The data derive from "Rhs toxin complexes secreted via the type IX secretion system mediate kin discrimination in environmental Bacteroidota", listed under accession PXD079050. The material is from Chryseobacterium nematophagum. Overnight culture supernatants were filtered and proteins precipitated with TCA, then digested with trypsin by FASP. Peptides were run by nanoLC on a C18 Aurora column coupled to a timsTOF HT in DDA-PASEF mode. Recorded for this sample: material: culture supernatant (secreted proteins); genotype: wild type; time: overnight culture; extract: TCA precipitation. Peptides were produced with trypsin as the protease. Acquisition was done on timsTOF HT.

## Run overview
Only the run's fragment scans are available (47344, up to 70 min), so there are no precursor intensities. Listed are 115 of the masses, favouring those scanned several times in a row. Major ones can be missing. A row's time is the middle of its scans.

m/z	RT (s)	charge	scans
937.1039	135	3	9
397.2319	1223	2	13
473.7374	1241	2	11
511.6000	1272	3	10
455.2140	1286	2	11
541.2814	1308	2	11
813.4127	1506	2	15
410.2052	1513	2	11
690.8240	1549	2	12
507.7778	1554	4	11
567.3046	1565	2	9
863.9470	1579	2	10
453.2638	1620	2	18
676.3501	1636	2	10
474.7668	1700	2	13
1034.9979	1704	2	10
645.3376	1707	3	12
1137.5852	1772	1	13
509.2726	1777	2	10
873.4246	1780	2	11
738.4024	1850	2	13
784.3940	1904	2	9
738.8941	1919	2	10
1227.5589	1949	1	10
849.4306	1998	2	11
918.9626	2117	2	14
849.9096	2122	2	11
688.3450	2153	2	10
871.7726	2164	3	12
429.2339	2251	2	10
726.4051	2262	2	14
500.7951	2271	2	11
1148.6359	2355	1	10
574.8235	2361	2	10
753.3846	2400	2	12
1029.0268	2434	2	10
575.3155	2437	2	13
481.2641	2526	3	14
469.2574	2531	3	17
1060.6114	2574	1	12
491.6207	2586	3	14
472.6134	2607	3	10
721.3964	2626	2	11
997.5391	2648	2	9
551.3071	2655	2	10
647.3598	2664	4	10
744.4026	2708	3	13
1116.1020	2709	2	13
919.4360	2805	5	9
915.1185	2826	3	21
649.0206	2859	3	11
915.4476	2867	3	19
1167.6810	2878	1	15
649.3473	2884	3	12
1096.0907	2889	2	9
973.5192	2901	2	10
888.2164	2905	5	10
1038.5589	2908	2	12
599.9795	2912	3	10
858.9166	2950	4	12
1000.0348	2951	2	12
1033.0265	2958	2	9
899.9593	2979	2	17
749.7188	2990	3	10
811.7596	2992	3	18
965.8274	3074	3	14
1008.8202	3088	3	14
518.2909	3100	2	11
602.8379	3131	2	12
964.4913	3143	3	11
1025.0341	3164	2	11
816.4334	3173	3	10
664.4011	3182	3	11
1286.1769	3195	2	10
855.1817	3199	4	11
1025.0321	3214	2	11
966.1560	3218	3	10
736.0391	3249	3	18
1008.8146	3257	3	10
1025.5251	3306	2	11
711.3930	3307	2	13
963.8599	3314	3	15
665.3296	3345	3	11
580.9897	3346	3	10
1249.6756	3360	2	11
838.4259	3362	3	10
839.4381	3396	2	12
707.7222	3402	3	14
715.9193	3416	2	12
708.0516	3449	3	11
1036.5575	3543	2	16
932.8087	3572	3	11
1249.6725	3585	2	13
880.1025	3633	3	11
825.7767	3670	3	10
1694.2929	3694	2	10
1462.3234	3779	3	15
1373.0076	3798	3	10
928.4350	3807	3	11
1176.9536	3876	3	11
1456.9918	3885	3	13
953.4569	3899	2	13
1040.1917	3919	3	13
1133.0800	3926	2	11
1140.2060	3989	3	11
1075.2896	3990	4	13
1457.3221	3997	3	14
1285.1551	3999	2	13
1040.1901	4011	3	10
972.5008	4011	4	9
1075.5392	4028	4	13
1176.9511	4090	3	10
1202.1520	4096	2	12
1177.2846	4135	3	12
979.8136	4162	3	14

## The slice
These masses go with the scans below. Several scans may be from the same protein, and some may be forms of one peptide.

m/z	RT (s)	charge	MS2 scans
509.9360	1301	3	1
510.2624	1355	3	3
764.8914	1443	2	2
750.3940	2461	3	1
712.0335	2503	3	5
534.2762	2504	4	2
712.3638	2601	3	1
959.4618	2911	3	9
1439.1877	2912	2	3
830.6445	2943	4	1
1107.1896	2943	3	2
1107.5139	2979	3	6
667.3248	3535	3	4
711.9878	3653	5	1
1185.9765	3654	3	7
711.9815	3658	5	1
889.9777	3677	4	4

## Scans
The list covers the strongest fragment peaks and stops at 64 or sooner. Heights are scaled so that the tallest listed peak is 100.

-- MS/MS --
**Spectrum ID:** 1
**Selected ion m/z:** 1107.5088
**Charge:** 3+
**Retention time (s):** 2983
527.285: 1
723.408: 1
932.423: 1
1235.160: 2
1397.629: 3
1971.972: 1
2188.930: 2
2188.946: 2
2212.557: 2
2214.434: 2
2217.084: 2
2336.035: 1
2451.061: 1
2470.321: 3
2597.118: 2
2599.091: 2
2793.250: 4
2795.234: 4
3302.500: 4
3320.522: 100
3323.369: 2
Marked peaks:
- y19, 2188.946
- y21, 2451.061
- y24++, 1397.629
- b5, 527.285
- b7, 723.408
- b21, 2336.035
- prec, 3320.522
Matches: {"LAVENPVFDFGDAPDDYELNNQ[Deamidated]HNYVPAR": "doubtful, 15%", "LAVENPVFDFGDAPDDYELNN[Deamidated]QHNYVPAR": "doubtful, 15%", "LAVENPVFDFGDAPDDYELNNQHN[Deamidated]YVPAR": "doubtful, 15%", "LAVENPVFDFGDAPDDYELN[Deamidated]NQHNYVPAR": "doubtful, 10%", "something else": "tentative, 45%"}

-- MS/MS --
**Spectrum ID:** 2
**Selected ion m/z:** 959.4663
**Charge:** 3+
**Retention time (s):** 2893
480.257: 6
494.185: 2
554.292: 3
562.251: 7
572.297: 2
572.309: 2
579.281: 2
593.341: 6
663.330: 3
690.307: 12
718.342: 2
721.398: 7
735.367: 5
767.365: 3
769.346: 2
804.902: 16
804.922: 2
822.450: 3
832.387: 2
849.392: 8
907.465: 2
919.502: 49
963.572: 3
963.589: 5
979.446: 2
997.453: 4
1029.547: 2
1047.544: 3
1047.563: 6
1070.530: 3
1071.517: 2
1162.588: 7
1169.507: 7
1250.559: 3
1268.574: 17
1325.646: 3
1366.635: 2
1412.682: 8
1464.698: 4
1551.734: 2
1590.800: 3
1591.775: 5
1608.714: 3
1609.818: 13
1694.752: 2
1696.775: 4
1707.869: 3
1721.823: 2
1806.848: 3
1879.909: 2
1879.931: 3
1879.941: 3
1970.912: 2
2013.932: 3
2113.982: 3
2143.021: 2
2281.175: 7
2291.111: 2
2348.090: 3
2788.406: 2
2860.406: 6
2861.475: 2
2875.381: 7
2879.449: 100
Marked peaks:
- y4, 480.257
- y5, 593.341
- y7, 721.398
- y8, 822.450
- y9, 919.502
- y10, 1047.563
- y11, 1162.588
- y12, 1325.646
- y12++, 663.330
- y13, 1412.682
- y15++, 804.902
- y16, 1707.869
- y18, 1879.909
- y20++, 1071.517
- b6, 572.309
- b7, 735.367
- b9, 997.453
- b11, 1169.507
- b12, 1268.574
- b14, 1464.698
- b15, 1551.734
- y10-H2O, 1029.547
- y15-H2O, 1590.800
- y15-NH3, 1591.775
- b6-H2O, 554.292
- b7-NH3, 718.342
- b8-H2O, 832.387
- b9-H2O, 979.446
- b12-H2O, 1250.559
- b16-H2O, 1696.775
- int SYDQ, 494.185
- int PVSYD, 562.251
- int PVSYDQ, 690.307
Matches: {"IATNTAYDFGDVPVSYDQPTGALYAAR": "tentative, 50%", "LATNTAYDFGDVPVSYDQPTGALYAAR": "tentative, 50%"}
Probable second peptide in the scan: MLNGLAYVSYHTNDNLYGSSPYGALR/3 at m/z 959.46, with y9 907.465, y10 1070.530, b16 1806.848, y19 2113.982, y21 2348.090

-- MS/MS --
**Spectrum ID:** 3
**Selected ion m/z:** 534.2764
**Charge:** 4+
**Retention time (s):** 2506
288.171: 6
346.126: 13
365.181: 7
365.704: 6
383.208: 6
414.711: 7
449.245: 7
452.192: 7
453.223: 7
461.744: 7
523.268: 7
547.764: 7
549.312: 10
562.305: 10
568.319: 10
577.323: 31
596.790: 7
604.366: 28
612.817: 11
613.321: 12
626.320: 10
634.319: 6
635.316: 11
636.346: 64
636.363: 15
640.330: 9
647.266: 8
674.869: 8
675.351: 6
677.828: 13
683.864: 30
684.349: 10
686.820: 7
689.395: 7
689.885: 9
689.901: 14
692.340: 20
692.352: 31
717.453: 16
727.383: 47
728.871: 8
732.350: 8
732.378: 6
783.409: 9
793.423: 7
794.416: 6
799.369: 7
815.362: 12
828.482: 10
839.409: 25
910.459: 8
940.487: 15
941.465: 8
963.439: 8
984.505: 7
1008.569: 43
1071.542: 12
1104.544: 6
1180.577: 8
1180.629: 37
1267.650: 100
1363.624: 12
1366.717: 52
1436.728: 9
Marked peaks:
- y5, 577.323
- y6, 692.352
- y7, 839.409
- y8, 910.459
- b7, 793.423
- b8, 940.487
- b11++, 612.817
- b17+++, 634.319
- y13-H2O, 1436.728
- b8-H2O++, 461.744
- b11++ iso1, 613.321
Matches: {"HKPESTLFLGNAFDTEISK": "fairly confident, 90%"}

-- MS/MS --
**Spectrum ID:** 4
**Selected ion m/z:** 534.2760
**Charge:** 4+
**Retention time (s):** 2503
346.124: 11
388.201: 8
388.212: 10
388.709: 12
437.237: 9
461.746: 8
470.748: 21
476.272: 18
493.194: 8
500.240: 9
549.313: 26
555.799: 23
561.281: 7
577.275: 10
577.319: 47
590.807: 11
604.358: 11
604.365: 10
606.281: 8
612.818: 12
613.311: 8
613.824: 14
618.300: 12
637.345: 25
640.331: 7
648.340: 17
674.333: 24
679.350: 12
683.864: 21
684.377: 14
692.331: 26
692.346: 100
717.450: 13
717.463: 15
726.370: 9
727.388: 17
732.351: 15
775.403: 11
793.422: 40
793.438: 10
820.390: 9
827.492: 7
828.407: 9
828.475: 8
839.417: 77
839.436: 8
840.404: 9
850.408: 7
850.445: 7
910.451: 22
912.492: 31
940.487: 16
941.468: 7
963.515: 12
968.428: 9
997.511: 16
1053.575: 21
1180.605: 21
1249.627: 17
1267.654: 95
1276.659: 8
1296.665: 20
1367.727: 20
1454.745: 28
The same precursor as scan 3 and at about the same time. The peaks in common include that scan's b7, b8, b11++, y5, y6, y7 and y8.
Marked peaks:
- y4, 476.272
- y5, 577.319
- y6, 692.346
- y7, 839.417
- y8, 910.451
- y13, 1454.745
- b7, 793.422
- b8, 940.487
- b8++, 470.748
- b9, 1053.575
- b10++, 555.799
- b11++, 612.818
- b12++, 648.340
- y6-H2O, 674.333
- b5-H2O, 561.281
- b7-H2O, 775.403
- b7-H2O++, 388.212
- b8-H2O++, 461.746
- a8, 912.492
- int DTE, 346.124
- int FDTE, 493.194
Matches: {"HKPESTLFLGNAFDTEISK": "confident, 99%"}

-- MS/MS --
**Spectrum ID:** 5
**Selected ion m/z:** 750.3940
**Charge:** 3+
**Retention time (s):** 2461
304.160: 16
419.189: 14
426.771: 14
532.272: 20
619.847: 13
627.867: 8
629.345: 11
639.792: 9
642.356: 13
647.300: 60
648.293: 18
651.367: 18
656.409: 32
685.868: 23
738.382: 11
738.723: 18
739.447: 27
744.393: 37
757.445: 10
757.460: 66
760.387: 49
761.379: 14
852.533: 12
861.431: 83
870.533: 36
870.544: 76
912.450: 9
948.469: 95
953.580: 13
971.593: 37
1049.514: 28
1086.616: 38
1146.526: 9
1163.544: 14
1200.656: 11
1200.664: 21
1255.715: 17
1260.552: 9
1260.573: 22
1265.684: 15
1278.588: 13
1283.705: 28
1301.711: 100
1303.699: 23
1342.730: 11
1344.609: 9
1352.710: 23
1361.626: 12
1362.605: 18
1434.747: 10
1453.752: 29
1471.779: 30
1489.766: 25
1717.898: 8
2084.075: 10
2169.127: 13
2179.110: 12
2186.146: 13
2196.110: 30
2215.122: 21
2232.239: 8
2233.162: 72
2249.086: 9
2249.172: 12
Marked peaks:
- y2, 304.160
- y3, 419.189
- y4, 532.272
- y5, 647.300
- y6, 760.387
- y7, 861.431
- y8, 948.469
- y9, 1049.514
- y10, 1163.544
- y11, 1278.588
- y11++, 639.792
- b6, 656.409
- b7, 757.460
- b8, 870.544
- b9, 971.593
- b10, 1086.616
- b11, 1200.656
- b12, 1301.711
- b12++, 651.367
- b14, 1489.766
- b16, 1717.898
- y10-NH3, 1146.526
- y11-H2O, 1260.573
- y12-H2O, 1361.626
- y12-NH3, 1362.605
- b7-H2O, 739.447
- b8-H2O, 852.533
- b8-H2O++, 426.771
- b9-H2O, 953.580
- b12-H2O, 1283.705
- b12-H2O++, 642.356
- b13-H2O++, 685.868
- b14-H2O, 1471.779
- prec-H2O+++, 744.393
- prec, 2249.172
Matches: {"LRLTTATLTDNTSTLDIDER": "confident, 99%"}

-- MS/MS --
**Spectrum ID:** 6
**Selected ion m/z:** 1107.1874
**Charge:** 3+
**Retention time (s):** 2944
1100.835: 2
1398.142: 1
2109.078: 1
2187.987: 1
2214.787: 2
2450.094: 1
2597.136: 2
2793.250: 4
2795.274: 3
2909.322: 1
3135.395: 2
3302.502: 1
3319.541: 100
Marked peaks:
- y19, 2187.987
- y21, 2450.094
- y22, 2597.136
- y24, 2793.250
- y27, 3135.395
- prec, 3319.541
Matches: {"LAVENPVFDFGDAPDDYELNNQHNYVPAR": "tentative, 60%", "something else": "tentative, 40%"}

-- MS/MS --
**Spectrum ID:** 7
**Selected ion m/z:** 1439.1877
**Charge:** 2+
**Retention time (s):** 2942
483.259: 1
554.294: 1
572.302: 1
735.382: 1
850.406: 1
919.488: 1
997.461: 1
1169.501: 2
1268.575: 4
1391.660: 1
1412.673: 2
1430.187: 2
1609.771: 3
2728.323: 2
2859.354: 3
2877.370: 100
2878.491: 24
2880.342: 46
Marked peaks:
- y9, 919.488
- y13, 1412.673
- b6, 572.302
- b7, 735.382
- b8, 850.406
- b9, 997.461
- b11, 1169.501
- b12, 1268.575
- b5-H2O, 483.259
- b6-H2O, 554.294
- prec-NH3++, 1430.187
Matches: {"IATNTAYDFGDVPVSYDQPTGALYAAR via the M+1 peak": "leaning, 65%", "IATNTAYDFGDVPVSYDQ[Deamidated]PTGALYAAR": "doubtful, 5%", "LATNTAYDFGDVPVSYDQ[Deamidated]PTGALYAAR": "doubtful, 5%", "something else": "doubtful, 25%"}

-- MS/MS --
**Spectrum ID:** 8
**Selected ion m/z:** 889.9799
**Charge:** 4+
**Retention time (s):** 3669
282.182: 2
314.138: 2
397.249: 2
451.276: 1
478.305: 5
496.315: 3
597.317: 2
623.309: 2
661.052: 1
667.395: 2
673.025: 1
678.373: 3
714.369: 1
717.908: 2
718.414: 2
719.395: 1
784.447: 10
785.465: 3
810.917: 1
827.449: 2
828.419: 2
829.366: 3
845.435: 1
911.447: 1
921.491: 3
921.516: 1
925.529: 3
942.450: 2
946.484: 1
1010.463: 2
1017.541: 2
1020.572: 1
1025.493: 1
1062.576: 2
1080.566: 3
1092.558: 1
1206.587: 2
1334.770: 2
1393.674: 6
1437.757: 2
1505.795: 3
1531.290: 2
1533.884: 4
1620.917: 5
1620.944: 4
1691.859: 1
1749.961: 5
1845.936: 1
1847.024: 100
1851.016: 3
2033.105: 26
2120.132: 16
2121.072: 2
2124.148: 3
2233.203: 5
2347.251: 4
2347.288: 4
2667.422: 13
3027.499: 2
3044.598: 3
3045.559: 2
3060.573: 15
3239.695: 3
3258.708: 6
Marked peaks:
- y6, 784.447
- y7, 921.516
- y8, 1020.572
- y11++, 667.395
- y12++, 717.908
- y13, 1533.884
- y14, 1620.917
- y15, 1749.961
- y16, 1847.024
- y17, 2033.105
- y17+++, 678.373
- y18, 2120.132
- y19, 2233.203
- y20, 2347.251
- y27, 3060.573
- b4, 397.249
- b5, 496.315
- y29-NH3, 3239.695
- b3-H2O, 282.182
- b5-H2O, 478.305
- b11-H2O, 1092.558
- b15-H2O, 1505.795
- b16-H2O, 1691.859
- int PES, 314.138
- y12++ iso1, 718.414
Matches: {"ISVPVPNNTTSVNLSWPESVTSLIVHPHVYLR via the M+1 peak": "tentative, 40%", "ISVPVPN[Deamidated]NTTSVNLSWPESVTSLIVHPHVYLR": "doubtful, 20%", "ISVPVPNN[Deamidated]TTSVNLSWPESVTSLIVHPHVYLR": "doubtful, 15%", "ISVPVPNNTTSVN[Deamidated]LSWPESVTSLIVHPHVYLR": "doubtful, 10%", "something else": "doubtful, 15%"}

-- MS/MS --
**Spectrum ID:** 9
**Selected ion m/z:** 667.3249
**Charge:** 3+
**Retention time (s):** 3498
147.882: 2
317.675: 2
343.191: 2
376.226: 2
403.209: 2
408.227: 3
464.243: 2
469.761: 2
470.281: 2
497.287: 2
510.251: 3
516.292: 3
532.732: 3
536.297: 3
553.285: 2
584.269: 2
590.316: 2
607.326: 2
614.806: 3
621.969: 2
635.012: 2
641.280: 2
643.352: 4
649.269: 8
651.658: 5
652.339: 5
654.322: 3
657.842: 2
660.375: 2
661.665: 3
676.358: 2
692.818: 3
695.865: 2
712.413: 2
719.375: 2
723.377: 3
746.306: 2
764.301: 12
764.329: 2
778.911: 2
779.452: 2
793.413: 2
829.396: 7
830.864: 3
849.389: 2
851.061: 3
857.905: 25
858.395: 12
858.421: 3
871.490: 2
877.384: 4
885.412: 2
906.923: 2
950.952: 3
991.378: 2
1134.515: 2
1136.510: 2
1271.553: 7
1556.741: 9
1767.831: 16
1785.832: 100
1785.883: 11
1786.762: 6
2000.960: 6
Marked peaks:
- y4, 403.209
- y6, 649.269
- y7, 764.301
- y8, 877.384
- y10, 1134.515
- y11, 1271.553
- y12++, 692.818
- y14, 1556.741
- y15++, 829.396
- y16++, 857.905
- y17, 1785.832
- b13++, 676.358
- y16-NH3++, 849.389
- y17-H2O, 1767.831
- b11-H2O++, 553.285
Matches: {"TIAGTATLHAWIDMDGNGR": "confident, 99%"}

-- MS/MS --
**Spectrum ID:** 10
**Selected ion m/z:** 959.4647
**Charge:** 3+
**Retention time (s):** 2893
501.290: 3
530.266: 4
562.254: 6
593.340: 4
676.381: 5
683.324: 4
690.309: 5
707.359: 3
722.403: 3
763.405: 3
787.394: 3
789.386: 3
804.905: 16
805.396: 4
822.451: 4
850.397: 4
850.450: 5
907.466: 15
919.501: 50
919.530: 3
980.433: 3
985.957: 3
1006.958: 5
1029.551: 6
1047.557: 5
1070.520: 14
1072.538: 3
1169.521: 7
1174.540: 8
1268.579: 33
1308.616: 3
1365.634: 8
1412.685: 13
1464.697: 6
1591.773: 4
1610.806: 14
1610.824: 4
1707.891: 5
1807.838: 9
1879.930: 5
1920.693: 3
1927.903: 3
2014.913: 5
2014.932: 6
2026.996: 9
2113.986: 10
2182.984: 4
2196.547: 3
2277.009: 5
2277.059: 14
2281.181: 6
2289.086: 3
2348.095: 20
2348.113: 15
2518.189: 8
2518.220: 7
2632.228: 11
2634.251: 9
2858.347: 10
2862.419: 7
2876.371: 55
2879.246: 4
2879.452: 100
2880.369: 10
Marked peaks:
- y5, 593.340
- y8, 822.451
- y9, 919.501
- y10, 1047.557
- y13, 1412.685
- y15++, 804.905
- y16, 1707.891
- y18, 1879.930
- y19, 2026.996
- b8, 850.397
- b11, 1169.521
- b12, 1268.579
- b13, 1365.634
- b14, 1464.697
- y10-H2O, 1029.551
- y12-NH3, 1308.616
- y15-NH3, 1591.773
- b9-NH3, 980.433
- prec, 2876.371
- int PVSYD, 562.254
- int PVSYDQ, 690.309
Matches: {"IATNTAYDFGDVPVSYDQPTGALYAAR": "tentative, 45%", "LATNTAYDFGDVPVSYDQPTGALYAAR": "tentative, 45%"}
Probable second peptide in the scan: MLNGLAYVSYHTNDNLYGSSPYGALR/3 at m/z 959.46, with y6 676.381, y9 907.466, y17 1927.903, y18 2014.932, y19 2113.986, y20 2277.059, y21 2348.095, y23 2518.220

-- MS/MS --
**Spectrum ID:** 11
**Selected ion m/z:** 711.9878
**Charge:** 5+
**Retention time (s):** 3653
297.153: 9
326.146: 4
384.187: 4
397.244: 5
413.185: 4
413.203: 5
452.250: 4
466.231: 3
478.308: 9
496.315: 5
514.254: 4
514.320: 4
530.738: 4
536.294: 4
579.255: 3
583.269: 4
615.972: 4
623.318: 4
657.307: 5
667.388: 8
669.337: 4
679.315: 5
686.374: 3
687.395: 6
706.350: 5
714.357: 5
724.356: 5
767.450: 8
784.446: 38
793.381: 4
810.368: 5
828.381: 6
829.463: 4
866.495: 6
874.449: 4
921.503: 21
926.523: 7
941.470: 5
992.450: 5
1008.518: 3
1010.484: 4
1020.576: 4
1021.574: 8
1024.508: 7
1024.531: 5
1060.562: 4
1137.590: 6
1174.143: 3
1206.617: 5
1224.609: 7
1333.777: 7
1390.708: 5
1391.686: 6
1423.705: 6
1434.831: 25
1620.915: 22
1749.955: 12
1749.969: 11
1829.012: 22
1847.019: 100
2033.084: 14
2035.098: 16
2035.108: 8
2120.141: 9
Marked peaks:
- y5, 687.395
- y6, 784.446
- y7, 921.503
- y8, 1020.576
- y11, 1333.777
- y11++, 667.388
- y12, 1434.831
- y13++, 767.450
- y14, 1620.915
- y15, 1749.969
- y16, 1847.019
- y17, 2033.084
- y18, 2120.141
- y18++, 1060.562
- y20++, 1174.143
- b4, 397.244
- b5, 496.315
- y15-H2O++, 866.495
- y16-H2O, 1829.012
- b5-H2O, 478.308
- int PNN, 326.146
- int WPE, 413.185
- int PESV, 413.203
- int PESVT, 514.254
- int PVPNNT, 623.318
Matches: {"ISVPVPNNTTSVNLSWPESVTSLIVHPHVYLR": "fairly confident, 90%"}

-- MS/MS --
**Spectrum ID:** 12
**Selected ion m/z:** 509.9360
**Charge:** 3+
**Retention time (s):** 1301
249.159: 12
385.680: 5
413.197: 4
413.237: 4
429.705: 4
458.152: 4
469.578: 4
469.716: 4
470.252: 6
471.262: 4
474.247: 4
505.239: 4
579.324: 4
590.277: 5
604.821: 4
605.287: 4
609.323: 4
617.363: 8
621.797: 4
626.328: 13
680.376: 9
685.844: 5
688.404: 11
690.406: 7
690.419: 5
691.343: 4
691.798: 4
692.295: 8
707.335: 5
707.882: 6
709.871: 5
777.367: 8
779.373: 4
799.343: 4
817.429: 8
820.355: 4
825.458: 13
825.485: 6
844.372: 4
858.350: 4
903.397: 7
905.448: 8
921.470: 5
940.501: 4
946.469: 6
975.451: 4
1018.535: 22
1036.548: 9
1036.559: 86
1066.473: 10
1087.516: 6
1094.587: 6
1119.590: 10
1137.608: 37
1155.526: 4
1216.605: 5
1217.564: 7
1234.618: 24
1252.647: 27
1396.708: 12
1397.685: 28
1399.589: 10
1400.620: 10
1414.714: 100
Marked peaks:
- y6, 617.363
- y7, 688.404
- y8, 825.458
- y8++, 413.237
- y9++, 470.252
- y10, 1036.548
- y11, 1137.608
- y12++, 626.328
- y13, 1414.714
- b13++, 691.343
- y10-H2O, 1018.535
- y11-H2O, 1119.590
- y12-NH3, 1234.618
- y13-H2O, 1396.708
- y13-NH3, 1397.685
- b11-H2O++, 590.277
- a2, 249.159
Matches: {"IYNTPNHANATAIK": "confident, 99%"}

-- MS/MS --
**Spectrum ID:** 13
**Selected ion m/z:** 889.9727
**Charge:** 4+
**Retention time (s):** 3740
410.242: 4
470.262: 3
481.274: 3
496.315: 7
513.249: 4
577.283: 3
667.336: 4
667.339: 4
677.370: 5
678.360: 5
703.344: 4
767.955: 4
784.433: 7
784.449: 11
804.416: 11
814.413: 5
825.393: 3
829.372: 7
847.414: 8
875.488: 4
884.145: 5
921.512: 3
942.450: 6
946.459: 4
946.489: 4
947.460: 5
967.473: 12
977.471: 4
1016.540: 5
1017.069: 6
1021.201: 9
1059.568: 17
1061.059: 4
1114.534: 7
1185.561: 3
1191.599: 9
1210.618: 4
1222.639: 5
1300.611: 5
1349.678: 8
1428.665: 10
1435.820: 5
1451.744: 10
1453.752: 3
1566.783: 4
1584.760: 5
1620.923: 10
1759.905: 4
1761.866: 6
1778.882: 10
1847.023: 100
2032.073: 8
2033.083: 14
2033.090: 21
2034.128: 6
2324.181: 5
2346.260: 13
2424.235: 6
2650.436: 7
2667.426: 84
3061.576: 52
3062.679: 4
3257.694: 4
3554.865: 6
Marked peaks:
- y6, 784.449
- y7, 921.512
- y14, 1620.923
- y15++, 875.488
- y16, 1847.023
- y17, 2033.090
- y27, 3061.576
- y27+++, 1021.201
- y29, 3257.694
- b5, 496.315
- b23, 2424.235
Matches: {"ISVPVPN[Deamidated]NTTSVNLSWPESVTSLIVHPHVYLR": "doubtful, 30%", "ISVPVPNNTTSVN[Deamidated]LSWPESVTSLIVHPHVYLR": "doubtful, 25%", "ISVPVPNN[Deamidated]TTSVNLSWPESVTSLIVHPHVYLR": "doubtful, 25%", "something else": "doubtful, 20%"}

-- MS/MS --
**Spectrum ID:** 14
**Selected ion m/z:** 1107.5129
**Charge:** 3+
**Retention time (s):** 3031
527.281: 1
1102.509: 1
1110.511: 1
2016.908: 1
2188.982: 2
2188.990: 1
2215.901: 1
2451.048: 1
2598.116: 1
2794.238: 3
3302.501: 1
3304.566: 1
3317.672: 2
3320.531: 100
Marked peaks:
- y17, 2016.908
- y21, 2451.048
- y22, 2598.116
- y24, 2794.238
- b5, 527.281
- prec, 3320.531
Matches: {"LAVENPVFDFGDAPDDYELNNQ[Deamidated]HNYVPAR": "doubtful, 15%", "LAVENPVFDFGDAPDDYELNN[Deamidated]QHNYVPAR": "doubtful, 15%", "LAVENPVFDFGDAPDDYELNNQHN[Deamidated]YVPAR": "doubtful, 15%", "LAVENPVFDFGDAPDDYELN[Deamidated]NQHNYVPAR": "doubtful, 10%", "something else": "tentative, 45%"}

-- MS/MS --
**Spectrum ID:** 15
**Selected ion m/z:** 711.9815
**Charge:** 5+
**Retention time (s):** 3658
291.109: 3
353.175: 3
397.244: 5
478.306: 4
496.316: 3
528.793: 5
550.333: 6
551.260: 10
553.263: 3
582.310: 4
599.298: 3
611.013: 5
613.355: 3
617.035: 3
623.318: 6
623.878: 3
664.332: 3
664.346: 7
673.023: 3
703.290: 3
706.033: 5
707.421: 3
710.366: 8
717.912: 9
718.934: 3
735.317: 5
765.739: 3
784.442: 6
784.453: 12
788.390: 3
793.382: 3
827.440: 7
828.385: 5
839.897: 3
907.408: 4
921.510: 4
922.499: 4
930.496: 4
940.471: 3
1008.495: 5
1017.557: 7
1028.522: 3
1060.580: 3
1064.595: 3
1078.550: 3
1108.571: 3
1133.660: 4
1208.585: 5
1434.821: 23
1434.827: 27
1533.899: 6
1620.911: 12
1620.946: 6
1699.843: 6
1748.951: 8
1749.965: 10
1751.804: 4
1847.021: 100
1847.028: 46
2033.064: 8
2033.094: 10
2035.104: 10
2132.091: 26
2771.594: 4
The same precursor as scan 11 and at about the same time. The peaks in common include that scan's y6, y7, y12, y14, y15, y16, y17 and y18++.
Marked peaks:
- y4, 550.333
- y6, 784.442
- y7, 921.510
- y9, 1133.660
- y10++, 623.878
- y12, 1434.821
- y12++, 717.912
- y13, 1533.899
- y14, 1620.911
- y15, 1749.965
- y16, 1847.021
- y17, 2033.094
- y18++, 1060.580
- b4, 397.244
- b5, 496.316
- b7, 707.421
- b9, 922.499
- b5-H2O, 478.306
- int PVPNNT, 623.318
Matches: {"ISVPVPNNTTSVNLSWPESVTSLIVHPHVYLR": "confident, 99%"}

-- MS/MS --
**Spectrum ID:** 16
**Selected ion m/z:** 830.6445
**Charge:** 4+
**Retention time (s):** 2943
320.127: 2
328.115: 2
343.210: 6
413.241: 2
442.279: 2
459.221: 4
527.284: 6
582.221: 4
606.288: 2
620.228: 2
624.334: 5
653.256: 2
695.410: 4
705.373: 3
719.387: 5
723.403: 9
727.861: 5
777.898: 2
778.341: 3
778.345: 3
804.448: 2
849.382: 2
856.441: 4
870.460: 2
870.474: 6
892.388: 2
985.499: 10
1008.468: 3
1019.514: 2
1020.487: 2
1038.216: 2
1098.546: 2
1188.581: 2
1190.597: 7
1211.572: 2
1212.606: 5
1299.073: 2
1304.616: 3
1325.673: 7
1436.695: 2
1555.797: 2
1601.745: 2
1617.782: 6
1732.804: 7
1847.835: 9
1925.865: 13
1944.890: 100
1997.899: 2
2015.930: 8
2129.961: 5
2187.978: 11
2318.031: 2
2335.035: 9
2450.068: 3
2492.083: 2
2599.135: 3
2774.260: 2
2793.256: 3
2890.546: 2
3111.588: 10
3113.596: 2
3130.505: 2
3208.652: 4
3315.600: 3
Marked peaks:
- y3, 343.210
- y4, 442.279
- y6, 719.387
- y7, 856.441
- y9, 1098.546
- y11, 1325.673
- y12++, 727.861
- y13, 1617.782
- y14, 1732.804
- y15, 1847.835
- y16, 1944.890
- y17, 2015.930
- y17++, 1008.468
- y19, 2187.978
- y20, 2335.035
- y21, 2450.068
- y22++, 1299.073
- y24, 2793.256
- b4, 413.241
- b5, 527.284
- b6, 624.334
- b7, 723.403
- b8, 870.474
- b9, 985.499
- b12, 1304.616
- y12-H2O, 1436.695
- y17-H2O, 1997.899
- b21-H2O, 2318.031
- a7, 695.410
- int DFG, 320.127
- int PDD, 328.115
Matches: {"LAVENPVFDFGDAPDDYELNNQHNYVPAR": "confident, 99%"}

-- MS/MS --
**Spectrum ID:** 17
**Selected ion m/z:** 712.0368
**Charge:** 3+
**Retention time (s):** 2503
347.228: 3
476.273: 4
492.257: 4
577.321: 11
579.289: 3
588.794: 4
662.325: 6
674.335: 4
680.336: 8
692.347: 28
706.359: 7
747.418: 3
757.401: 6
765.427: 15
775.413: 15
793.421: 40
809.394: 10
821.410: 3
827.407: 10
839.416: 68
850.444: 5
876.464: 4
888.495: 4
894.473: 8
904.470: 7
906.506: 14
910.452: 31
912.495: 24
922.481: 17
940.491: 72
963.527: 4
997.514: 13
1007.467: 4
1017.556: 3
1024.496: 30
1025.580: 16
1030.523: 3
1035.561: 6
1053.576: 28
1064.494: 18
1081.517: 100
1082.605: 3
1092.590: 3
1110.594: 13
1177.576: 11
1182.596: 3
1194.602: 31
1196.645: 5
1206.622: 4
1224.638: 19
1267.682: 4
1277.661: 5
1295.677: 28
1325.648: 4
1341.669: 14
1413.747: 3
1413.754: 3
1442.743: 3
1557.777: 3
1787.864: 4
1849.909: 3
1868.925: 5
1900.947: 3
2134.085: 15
The same neutral mass as scan 3, in a different charge state and at about the same time. The peaks in common include that scan's b7, b8, y5, y6, y7 and y8.
Marked peaks:
- y3, 347.228
- y4, 476.273
- y5, 577.321
- y6, 692.347
- y7, 839.416
- y8, 910.452
- y9, 1024.496
- y10, 1081.517
- y11, 1194.602
- y12, 1341.669
- y17, 1868.925
- b4, 492.257
- b5, 579.289
- b6, 680.336
- b7, 793.421
- b8, 940.491
- b9, 1053.576
- b10, 1110.594
- b11, 1224.638
- b12, 1295.677
- b13, 1442.743
- b14, 1557.777
- b16, 1787.864
- b17, 1900.947
- y6-H2O, 674.335
- y7-H2O, 821.410
- y9-NH3, 1007.467
- y10-NH3, 1064.494
- y11-NH3, 1177.576
- y11-H2O++, 588.794
- b6-H2O, 662.325
- b7-H2O, 775.413
- b8-H2O, 922.481
- b9-H2O, 1035.561
- b10-H2O, 1092.590
- b11-H2O, 1206.622
- b12-H2O, 1277.661
- a7, 765.427
- a8, 912.495
- a9, 1025.580
- a10, 1082.605
- a11, 1196.645
- a12, 1267.682
- prec-NH3+++, 706.359
- prec, 2134.085
Matches: {"HKPESTLFLGNAFDTEISK": "confident, 99%"}

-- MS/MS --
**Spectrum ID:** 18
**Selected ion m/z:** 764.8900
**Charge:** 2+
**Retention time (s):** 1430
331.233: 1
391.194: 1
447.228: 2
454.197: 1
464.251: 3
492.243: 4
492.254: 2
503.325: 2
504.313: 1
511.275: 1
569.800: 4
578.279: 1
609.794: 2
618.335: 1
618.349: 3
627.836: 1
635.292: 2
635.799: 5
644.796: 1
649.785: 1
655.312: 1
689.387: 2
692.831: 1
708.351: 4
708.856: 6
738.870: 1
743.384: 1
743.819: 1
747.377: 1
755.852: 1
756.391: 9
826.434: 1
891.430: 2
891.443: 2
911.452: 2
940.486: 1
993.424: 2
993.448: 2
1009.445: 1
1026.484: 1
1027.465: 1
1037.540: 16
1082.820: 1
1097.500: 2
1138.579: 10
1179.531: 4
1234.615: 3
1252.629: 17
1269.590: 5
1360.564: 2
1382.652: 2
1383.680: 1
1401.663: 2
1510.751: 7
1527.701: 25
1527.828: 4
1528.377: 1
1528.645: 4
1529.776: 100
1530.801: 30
Compared with scan 12, the neutral mass is about 0.98 Da heavier. Shifted by that mass: that scan's y6 to 618.349, y7 to 689.387, y8 to 826.434, y10 to 1037.540, y11 to 1138.579.
Marked peaks:
- y3, 331.233
- y5, 503.325
- y6, 618.349
- y7, 689.387
- y8, 826.434
- y9, 940.486
- y10, 1037.540
- y11, 1138.579
- y11++, 569.800
- y12, 1252.629
- y13++, 708.351
- b3, 391.194
- b4, 492.243
- b8, 911.452
- b9, 1026.484
- b10, 1097.500
- b12, 1269.590
- b12++, 635.292
- b13, 1382.652
- y12-H2O, 1234.615
- b9-NH3, 1009.445
- a4, 464.251
- prec-NH3++, 756.391
- y13++ iso1, 708.856
Matches: {"IYNTPNHAN[Deamidated]ATAIK": "confident, 98%"}

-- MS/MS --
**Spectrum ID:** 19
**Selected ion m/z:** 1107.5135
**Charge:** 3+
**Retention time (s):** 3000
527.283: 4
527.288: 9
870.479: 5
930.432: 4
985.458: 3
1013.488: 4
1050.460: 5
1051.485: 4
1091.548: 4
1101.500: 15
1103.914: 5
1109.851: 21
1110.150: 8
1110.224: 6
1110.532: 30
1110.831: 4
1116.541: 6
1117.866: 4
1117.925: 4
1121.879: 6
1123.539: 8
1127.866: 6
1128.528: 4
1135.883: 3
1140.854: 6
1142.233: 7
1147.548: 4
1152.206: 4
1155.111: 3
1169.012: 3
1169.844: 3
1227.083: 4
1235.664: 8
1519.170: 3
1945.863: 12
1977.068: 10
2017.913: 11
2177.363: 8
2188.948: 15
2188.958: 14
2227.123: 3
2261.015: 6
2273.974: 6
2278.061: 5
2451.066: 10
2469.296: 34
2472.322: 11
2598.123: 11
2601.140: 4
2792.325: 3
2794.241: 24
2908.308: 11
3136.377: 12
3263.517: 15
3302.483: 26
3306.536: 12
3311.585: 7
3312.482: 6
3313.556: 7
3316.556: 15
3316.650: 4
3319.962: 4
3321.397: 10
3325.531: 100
Marked peaks:
- y16, 1945.863
- y19, 2188.948
- y21, 2451.066
- y22, 2598.123
- y24, 2794.241
- y25, 2908.308
- y26++, 1519.170
- y27, 3136.377
- b5, 527.283
- b8, 870.479
- prec-H2O+++, 1101.500
Matches: {"LAVENPVFDFGDAPDDYELNN[Deamidated]QHNYVPAR": "doubtful, 30%", "LAVENPVFDFGDAPDDYELN[Deamidated]NQHNYVPAR": "doubtful, 15%", "LAVENPVFDFGDAPDDYELNNQ[Deamidated]HNYVPAR": "doubtful, 15%", "LAVENPVFDFGDAPDDYELNNQHN[Deamidated]YVPAR": "doubtful, 15%", "something else": "doubtful, 25%"}

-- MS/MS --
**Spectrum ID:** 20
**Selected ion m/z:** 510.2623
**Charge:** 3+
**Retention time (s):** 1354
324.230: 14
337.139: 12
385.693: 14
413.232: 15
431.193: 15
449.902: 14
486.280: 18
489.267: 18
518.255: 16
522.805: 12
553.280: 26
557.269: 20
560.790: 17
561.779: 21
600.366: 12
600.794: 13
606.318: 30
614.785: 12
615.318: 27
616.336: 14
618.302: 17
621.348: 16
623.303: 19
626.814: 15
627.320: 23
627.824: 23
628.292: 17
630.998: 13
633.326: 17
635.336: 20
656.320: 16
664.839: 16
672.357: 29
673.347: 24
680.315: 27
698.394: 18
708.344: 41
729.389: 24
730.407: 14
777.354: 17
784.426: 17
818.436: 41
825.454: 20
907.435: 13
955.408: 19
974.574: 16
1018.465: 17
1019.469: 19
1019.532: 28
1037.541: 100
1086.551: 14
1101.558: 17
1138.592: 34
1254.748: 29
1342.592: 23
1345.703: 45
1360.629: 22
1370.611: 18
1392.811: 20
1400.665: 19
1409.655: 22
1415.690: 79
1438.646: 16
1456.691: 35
Marked peaks:
- y8, 825.454
- y8++, 413.232
- y10, 1037.541
- y11, 1138.592
- y12++, 626.814
- y13, 1415.690
- y13++, 708.344
- y10-H2O, 1019.532
- y11-H2O++, 560.790
- y12-NH3++, 618.302
- y12++ iso1, 627.320
- y12++ iso2, 627.824
Matches: {"IYNTPN[Deamidated]HANATAIK": "doubtful, 35%", "something else": "leaning, 65%"}

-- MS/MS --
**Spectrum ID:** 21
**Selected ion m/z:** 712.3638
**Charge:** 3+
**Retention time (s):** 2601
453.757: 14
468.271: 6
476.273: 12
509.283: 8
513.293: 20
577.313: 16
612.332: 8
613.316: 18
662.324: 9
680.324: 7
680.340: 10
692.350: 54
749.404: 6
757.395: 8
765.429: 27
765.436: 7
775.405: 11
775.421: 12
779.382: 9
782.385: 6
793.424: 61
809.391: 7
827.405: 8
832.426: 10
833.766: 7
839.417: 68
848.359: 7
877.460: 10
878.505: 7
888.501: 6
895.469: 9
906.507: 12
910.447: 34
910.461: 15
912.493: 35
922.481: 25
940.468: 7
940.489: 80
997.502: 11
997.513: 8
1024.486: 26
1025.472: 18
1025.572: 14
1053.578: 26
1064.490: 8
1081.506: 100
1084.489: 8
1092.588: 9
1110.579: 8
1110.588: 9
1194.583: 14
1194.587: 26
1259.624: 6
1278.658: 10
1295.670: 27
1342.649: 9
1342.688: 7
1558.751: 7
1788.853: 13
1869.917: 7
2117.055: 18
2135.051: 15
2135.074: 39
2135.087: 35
Marked peaks:
- y4, 476.273
- y5, 577.313
- y6, 692.350
- y7, 839.417
- y8, 910.447
- y9, 1024.486
- y10, 1081.506
- y11, 1194.587
- b6, 680.340
- b7, 793.424
- b8, 940.489
- b9, 1053.578
- b10, 1110.588
- b12, 1295.670
- b14++, 779.382
- y10-NH3, 1064.490
- b6-H2O, 662.324
- b7-H2O, 775.405
- b8-H2O, 922.481
- b10-H2O, 1092.588
- b12-NH3, 1278.658
- a8, 912.493
- a9, 1025.572
Matches: {"HKPESTLFLGNAFDTEISK via the M+1 peak": "fairly confident, 85%", "HKPESTLFLGN[Deamidated]AFDTEISK": "doubtful, 5%"}

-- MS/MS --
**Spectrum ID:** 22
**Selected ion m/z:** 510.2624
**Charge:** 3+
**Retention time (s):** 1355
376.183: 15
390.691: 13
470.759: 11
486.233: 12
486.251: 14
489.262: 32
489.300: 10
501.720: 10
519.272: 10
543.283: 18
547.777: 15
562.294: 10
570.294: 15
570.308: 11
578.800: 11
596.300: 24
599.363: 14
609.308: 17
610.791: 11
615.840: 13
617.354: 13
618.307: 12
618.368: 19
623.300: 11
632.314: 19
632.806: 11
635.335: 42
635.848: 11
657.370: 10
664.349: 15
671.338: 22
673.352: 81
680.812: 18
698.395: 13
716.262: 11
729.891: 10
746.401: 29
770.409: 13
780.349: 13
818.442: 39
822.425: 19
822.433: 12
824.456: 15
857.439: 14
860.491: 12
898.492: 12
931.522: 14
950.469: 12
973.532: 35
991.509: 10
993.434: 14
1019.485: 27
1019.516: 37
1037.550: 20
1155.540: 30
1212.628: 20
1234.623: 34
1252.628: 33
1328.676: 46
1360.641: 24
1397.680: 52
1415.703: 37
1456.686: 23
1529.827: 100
Marked peaks: -
Matches: unknown

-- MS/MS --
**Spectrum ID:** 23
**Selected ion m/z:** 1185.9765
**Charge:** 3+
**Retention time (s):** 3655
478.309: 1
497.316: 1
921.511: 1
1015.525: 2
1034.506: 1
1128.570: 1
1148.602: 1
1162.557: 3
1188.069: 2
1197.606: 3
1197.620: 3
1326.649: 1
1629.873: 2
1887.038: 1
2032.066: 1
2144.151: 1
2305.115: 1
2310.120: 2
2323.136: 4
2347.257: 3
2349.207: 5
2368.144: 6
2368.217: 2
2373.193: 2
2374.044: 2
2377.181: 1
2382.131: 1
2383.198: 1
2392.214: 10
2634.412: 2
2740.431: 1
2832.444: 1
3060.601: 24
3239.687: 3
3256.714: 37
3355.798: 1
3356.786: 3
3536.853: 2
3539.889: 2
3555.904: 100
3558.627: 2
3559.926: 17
Marked peaks:
- y7, 921.511
- y20, 2347.257
- y23, 2634.412
- y27, 3060.601
- y29, 3256.714
- y30, 3355.798
- y25-NH3, 2832.444
- y29-NH3, 3239.687
- b5-H2O, 478.309
- prec, 3555.904
- y30 iso1, 3356.786
Matches: {"ISVPVPNNTTSVNLSWPESVTSLIVHPHVYLR": "tentative, 60%", "something else": "tentative, 40%"}

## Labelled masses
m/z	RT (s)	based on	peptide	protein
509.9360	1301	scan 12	IYNTPNHANATAIK	GEVED domain-containing protein (A0A3M7LAN5)
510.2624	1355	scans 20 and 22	IYNTPN[Deamidated]HANATAIK (only a guess)	GEVED domain-containing protein (A0A3M7LAN5), if the peptide is right
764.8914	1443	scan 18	IYNTPNHAN[Deamidated]ATAIK	GEVED domain-containing protein (A0A3M7LAN5)
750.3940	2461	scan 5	LRLTTATLTDNTSTLDIDER	GEVED domain-containing protein (A0A3M7LAN5)
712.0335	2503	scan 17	HKPESTLFLGNAFDTEISK	GEVED domain-containing protein (A0A3M7LAN5)
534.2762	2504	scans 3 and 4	HKPESTLFLGNAFDTEISK	GEVED domain-containing protein (A0A3M7LAN5)
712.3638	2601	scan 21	HKPESTLFLGNAFDTEISK via the M+1 peak	GEVED domain-containing protein (A0A3M7LAN5)
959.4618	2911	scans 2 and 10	IATNTAYDFGDVPVSYDQPTGALYAAR (I or L uncertain)	GEVED domain-containing protein (A0A3M7LAN5)
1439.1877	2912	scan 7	IATNTAYDFGDVPVSYDQPTGALYAAR via the M+1 peak (uncertain)	GEVED domain-containing protein (A0A3M7LAN5), if the peptide is right
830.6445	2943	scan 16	LAVENPVFDFGDAPDDYELNNQHNYVPAR	GEVED domain-containing protein (A0A3M7LAN5)
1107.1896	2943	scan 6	LAVENPVFDFGDAPDDYELNNQHNYVPAR (uncertain)	GEVED domain-containing protein (A0A3M7LAN5), if the peptide is right
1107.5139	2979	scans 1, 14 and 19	LAVENPVFDFGDAPDDYELNN[Deamidated]QHNYVPAR (only a guess)	GEVED domain-containing protein (A0A3M7LAN5), if the peptide is right
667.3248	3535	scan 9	TIAGTATLHAWIDMDGNGR	GEVED domain-containing protein (A0A3M7LAN5)
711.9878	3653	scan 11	ISVPVPNNTTSVNLSWPESVTSLIVHPHVYLR	GEVED domain-containing protein (A0A3M7LAN5)
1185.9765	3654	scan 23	ISVPVPNNTTSVNLSWPESVTSLIVHPHVYLR (uncertain)	GEVED domain-containing protein (A0A3M7LAN5), if the peptide is right
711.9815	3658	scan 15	ISVPVPNNTTSVNLSWPESVTSLIVHPHVYLR	GEVED domain-containing protein (A0A3M7LAN5)
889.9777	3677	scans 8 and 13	ISVPVPNNTTSVNLSWPESVTSLIVHPHVYLR via the M+1 peak (modification uncertain)	GEVED domain-containing protein (A0A3M7LAN5)

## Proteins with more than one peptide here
- Scans 2, 3, 4, 5, 8, 9, 10, 11, 12, 15, 16, 17, 18 and 21: 7 peptides of GEVED domain-containing protein (D1632_15945, A0A3M7LAN5). These scans cover residues 1252-1278, 1367-1398, 1441-1488, 1533-1551, 1592-1611 and 1683-1696 of its 3014 residues. Scans 1, 6, 7, 13, 14, 19, 20 and 23 may belong here too.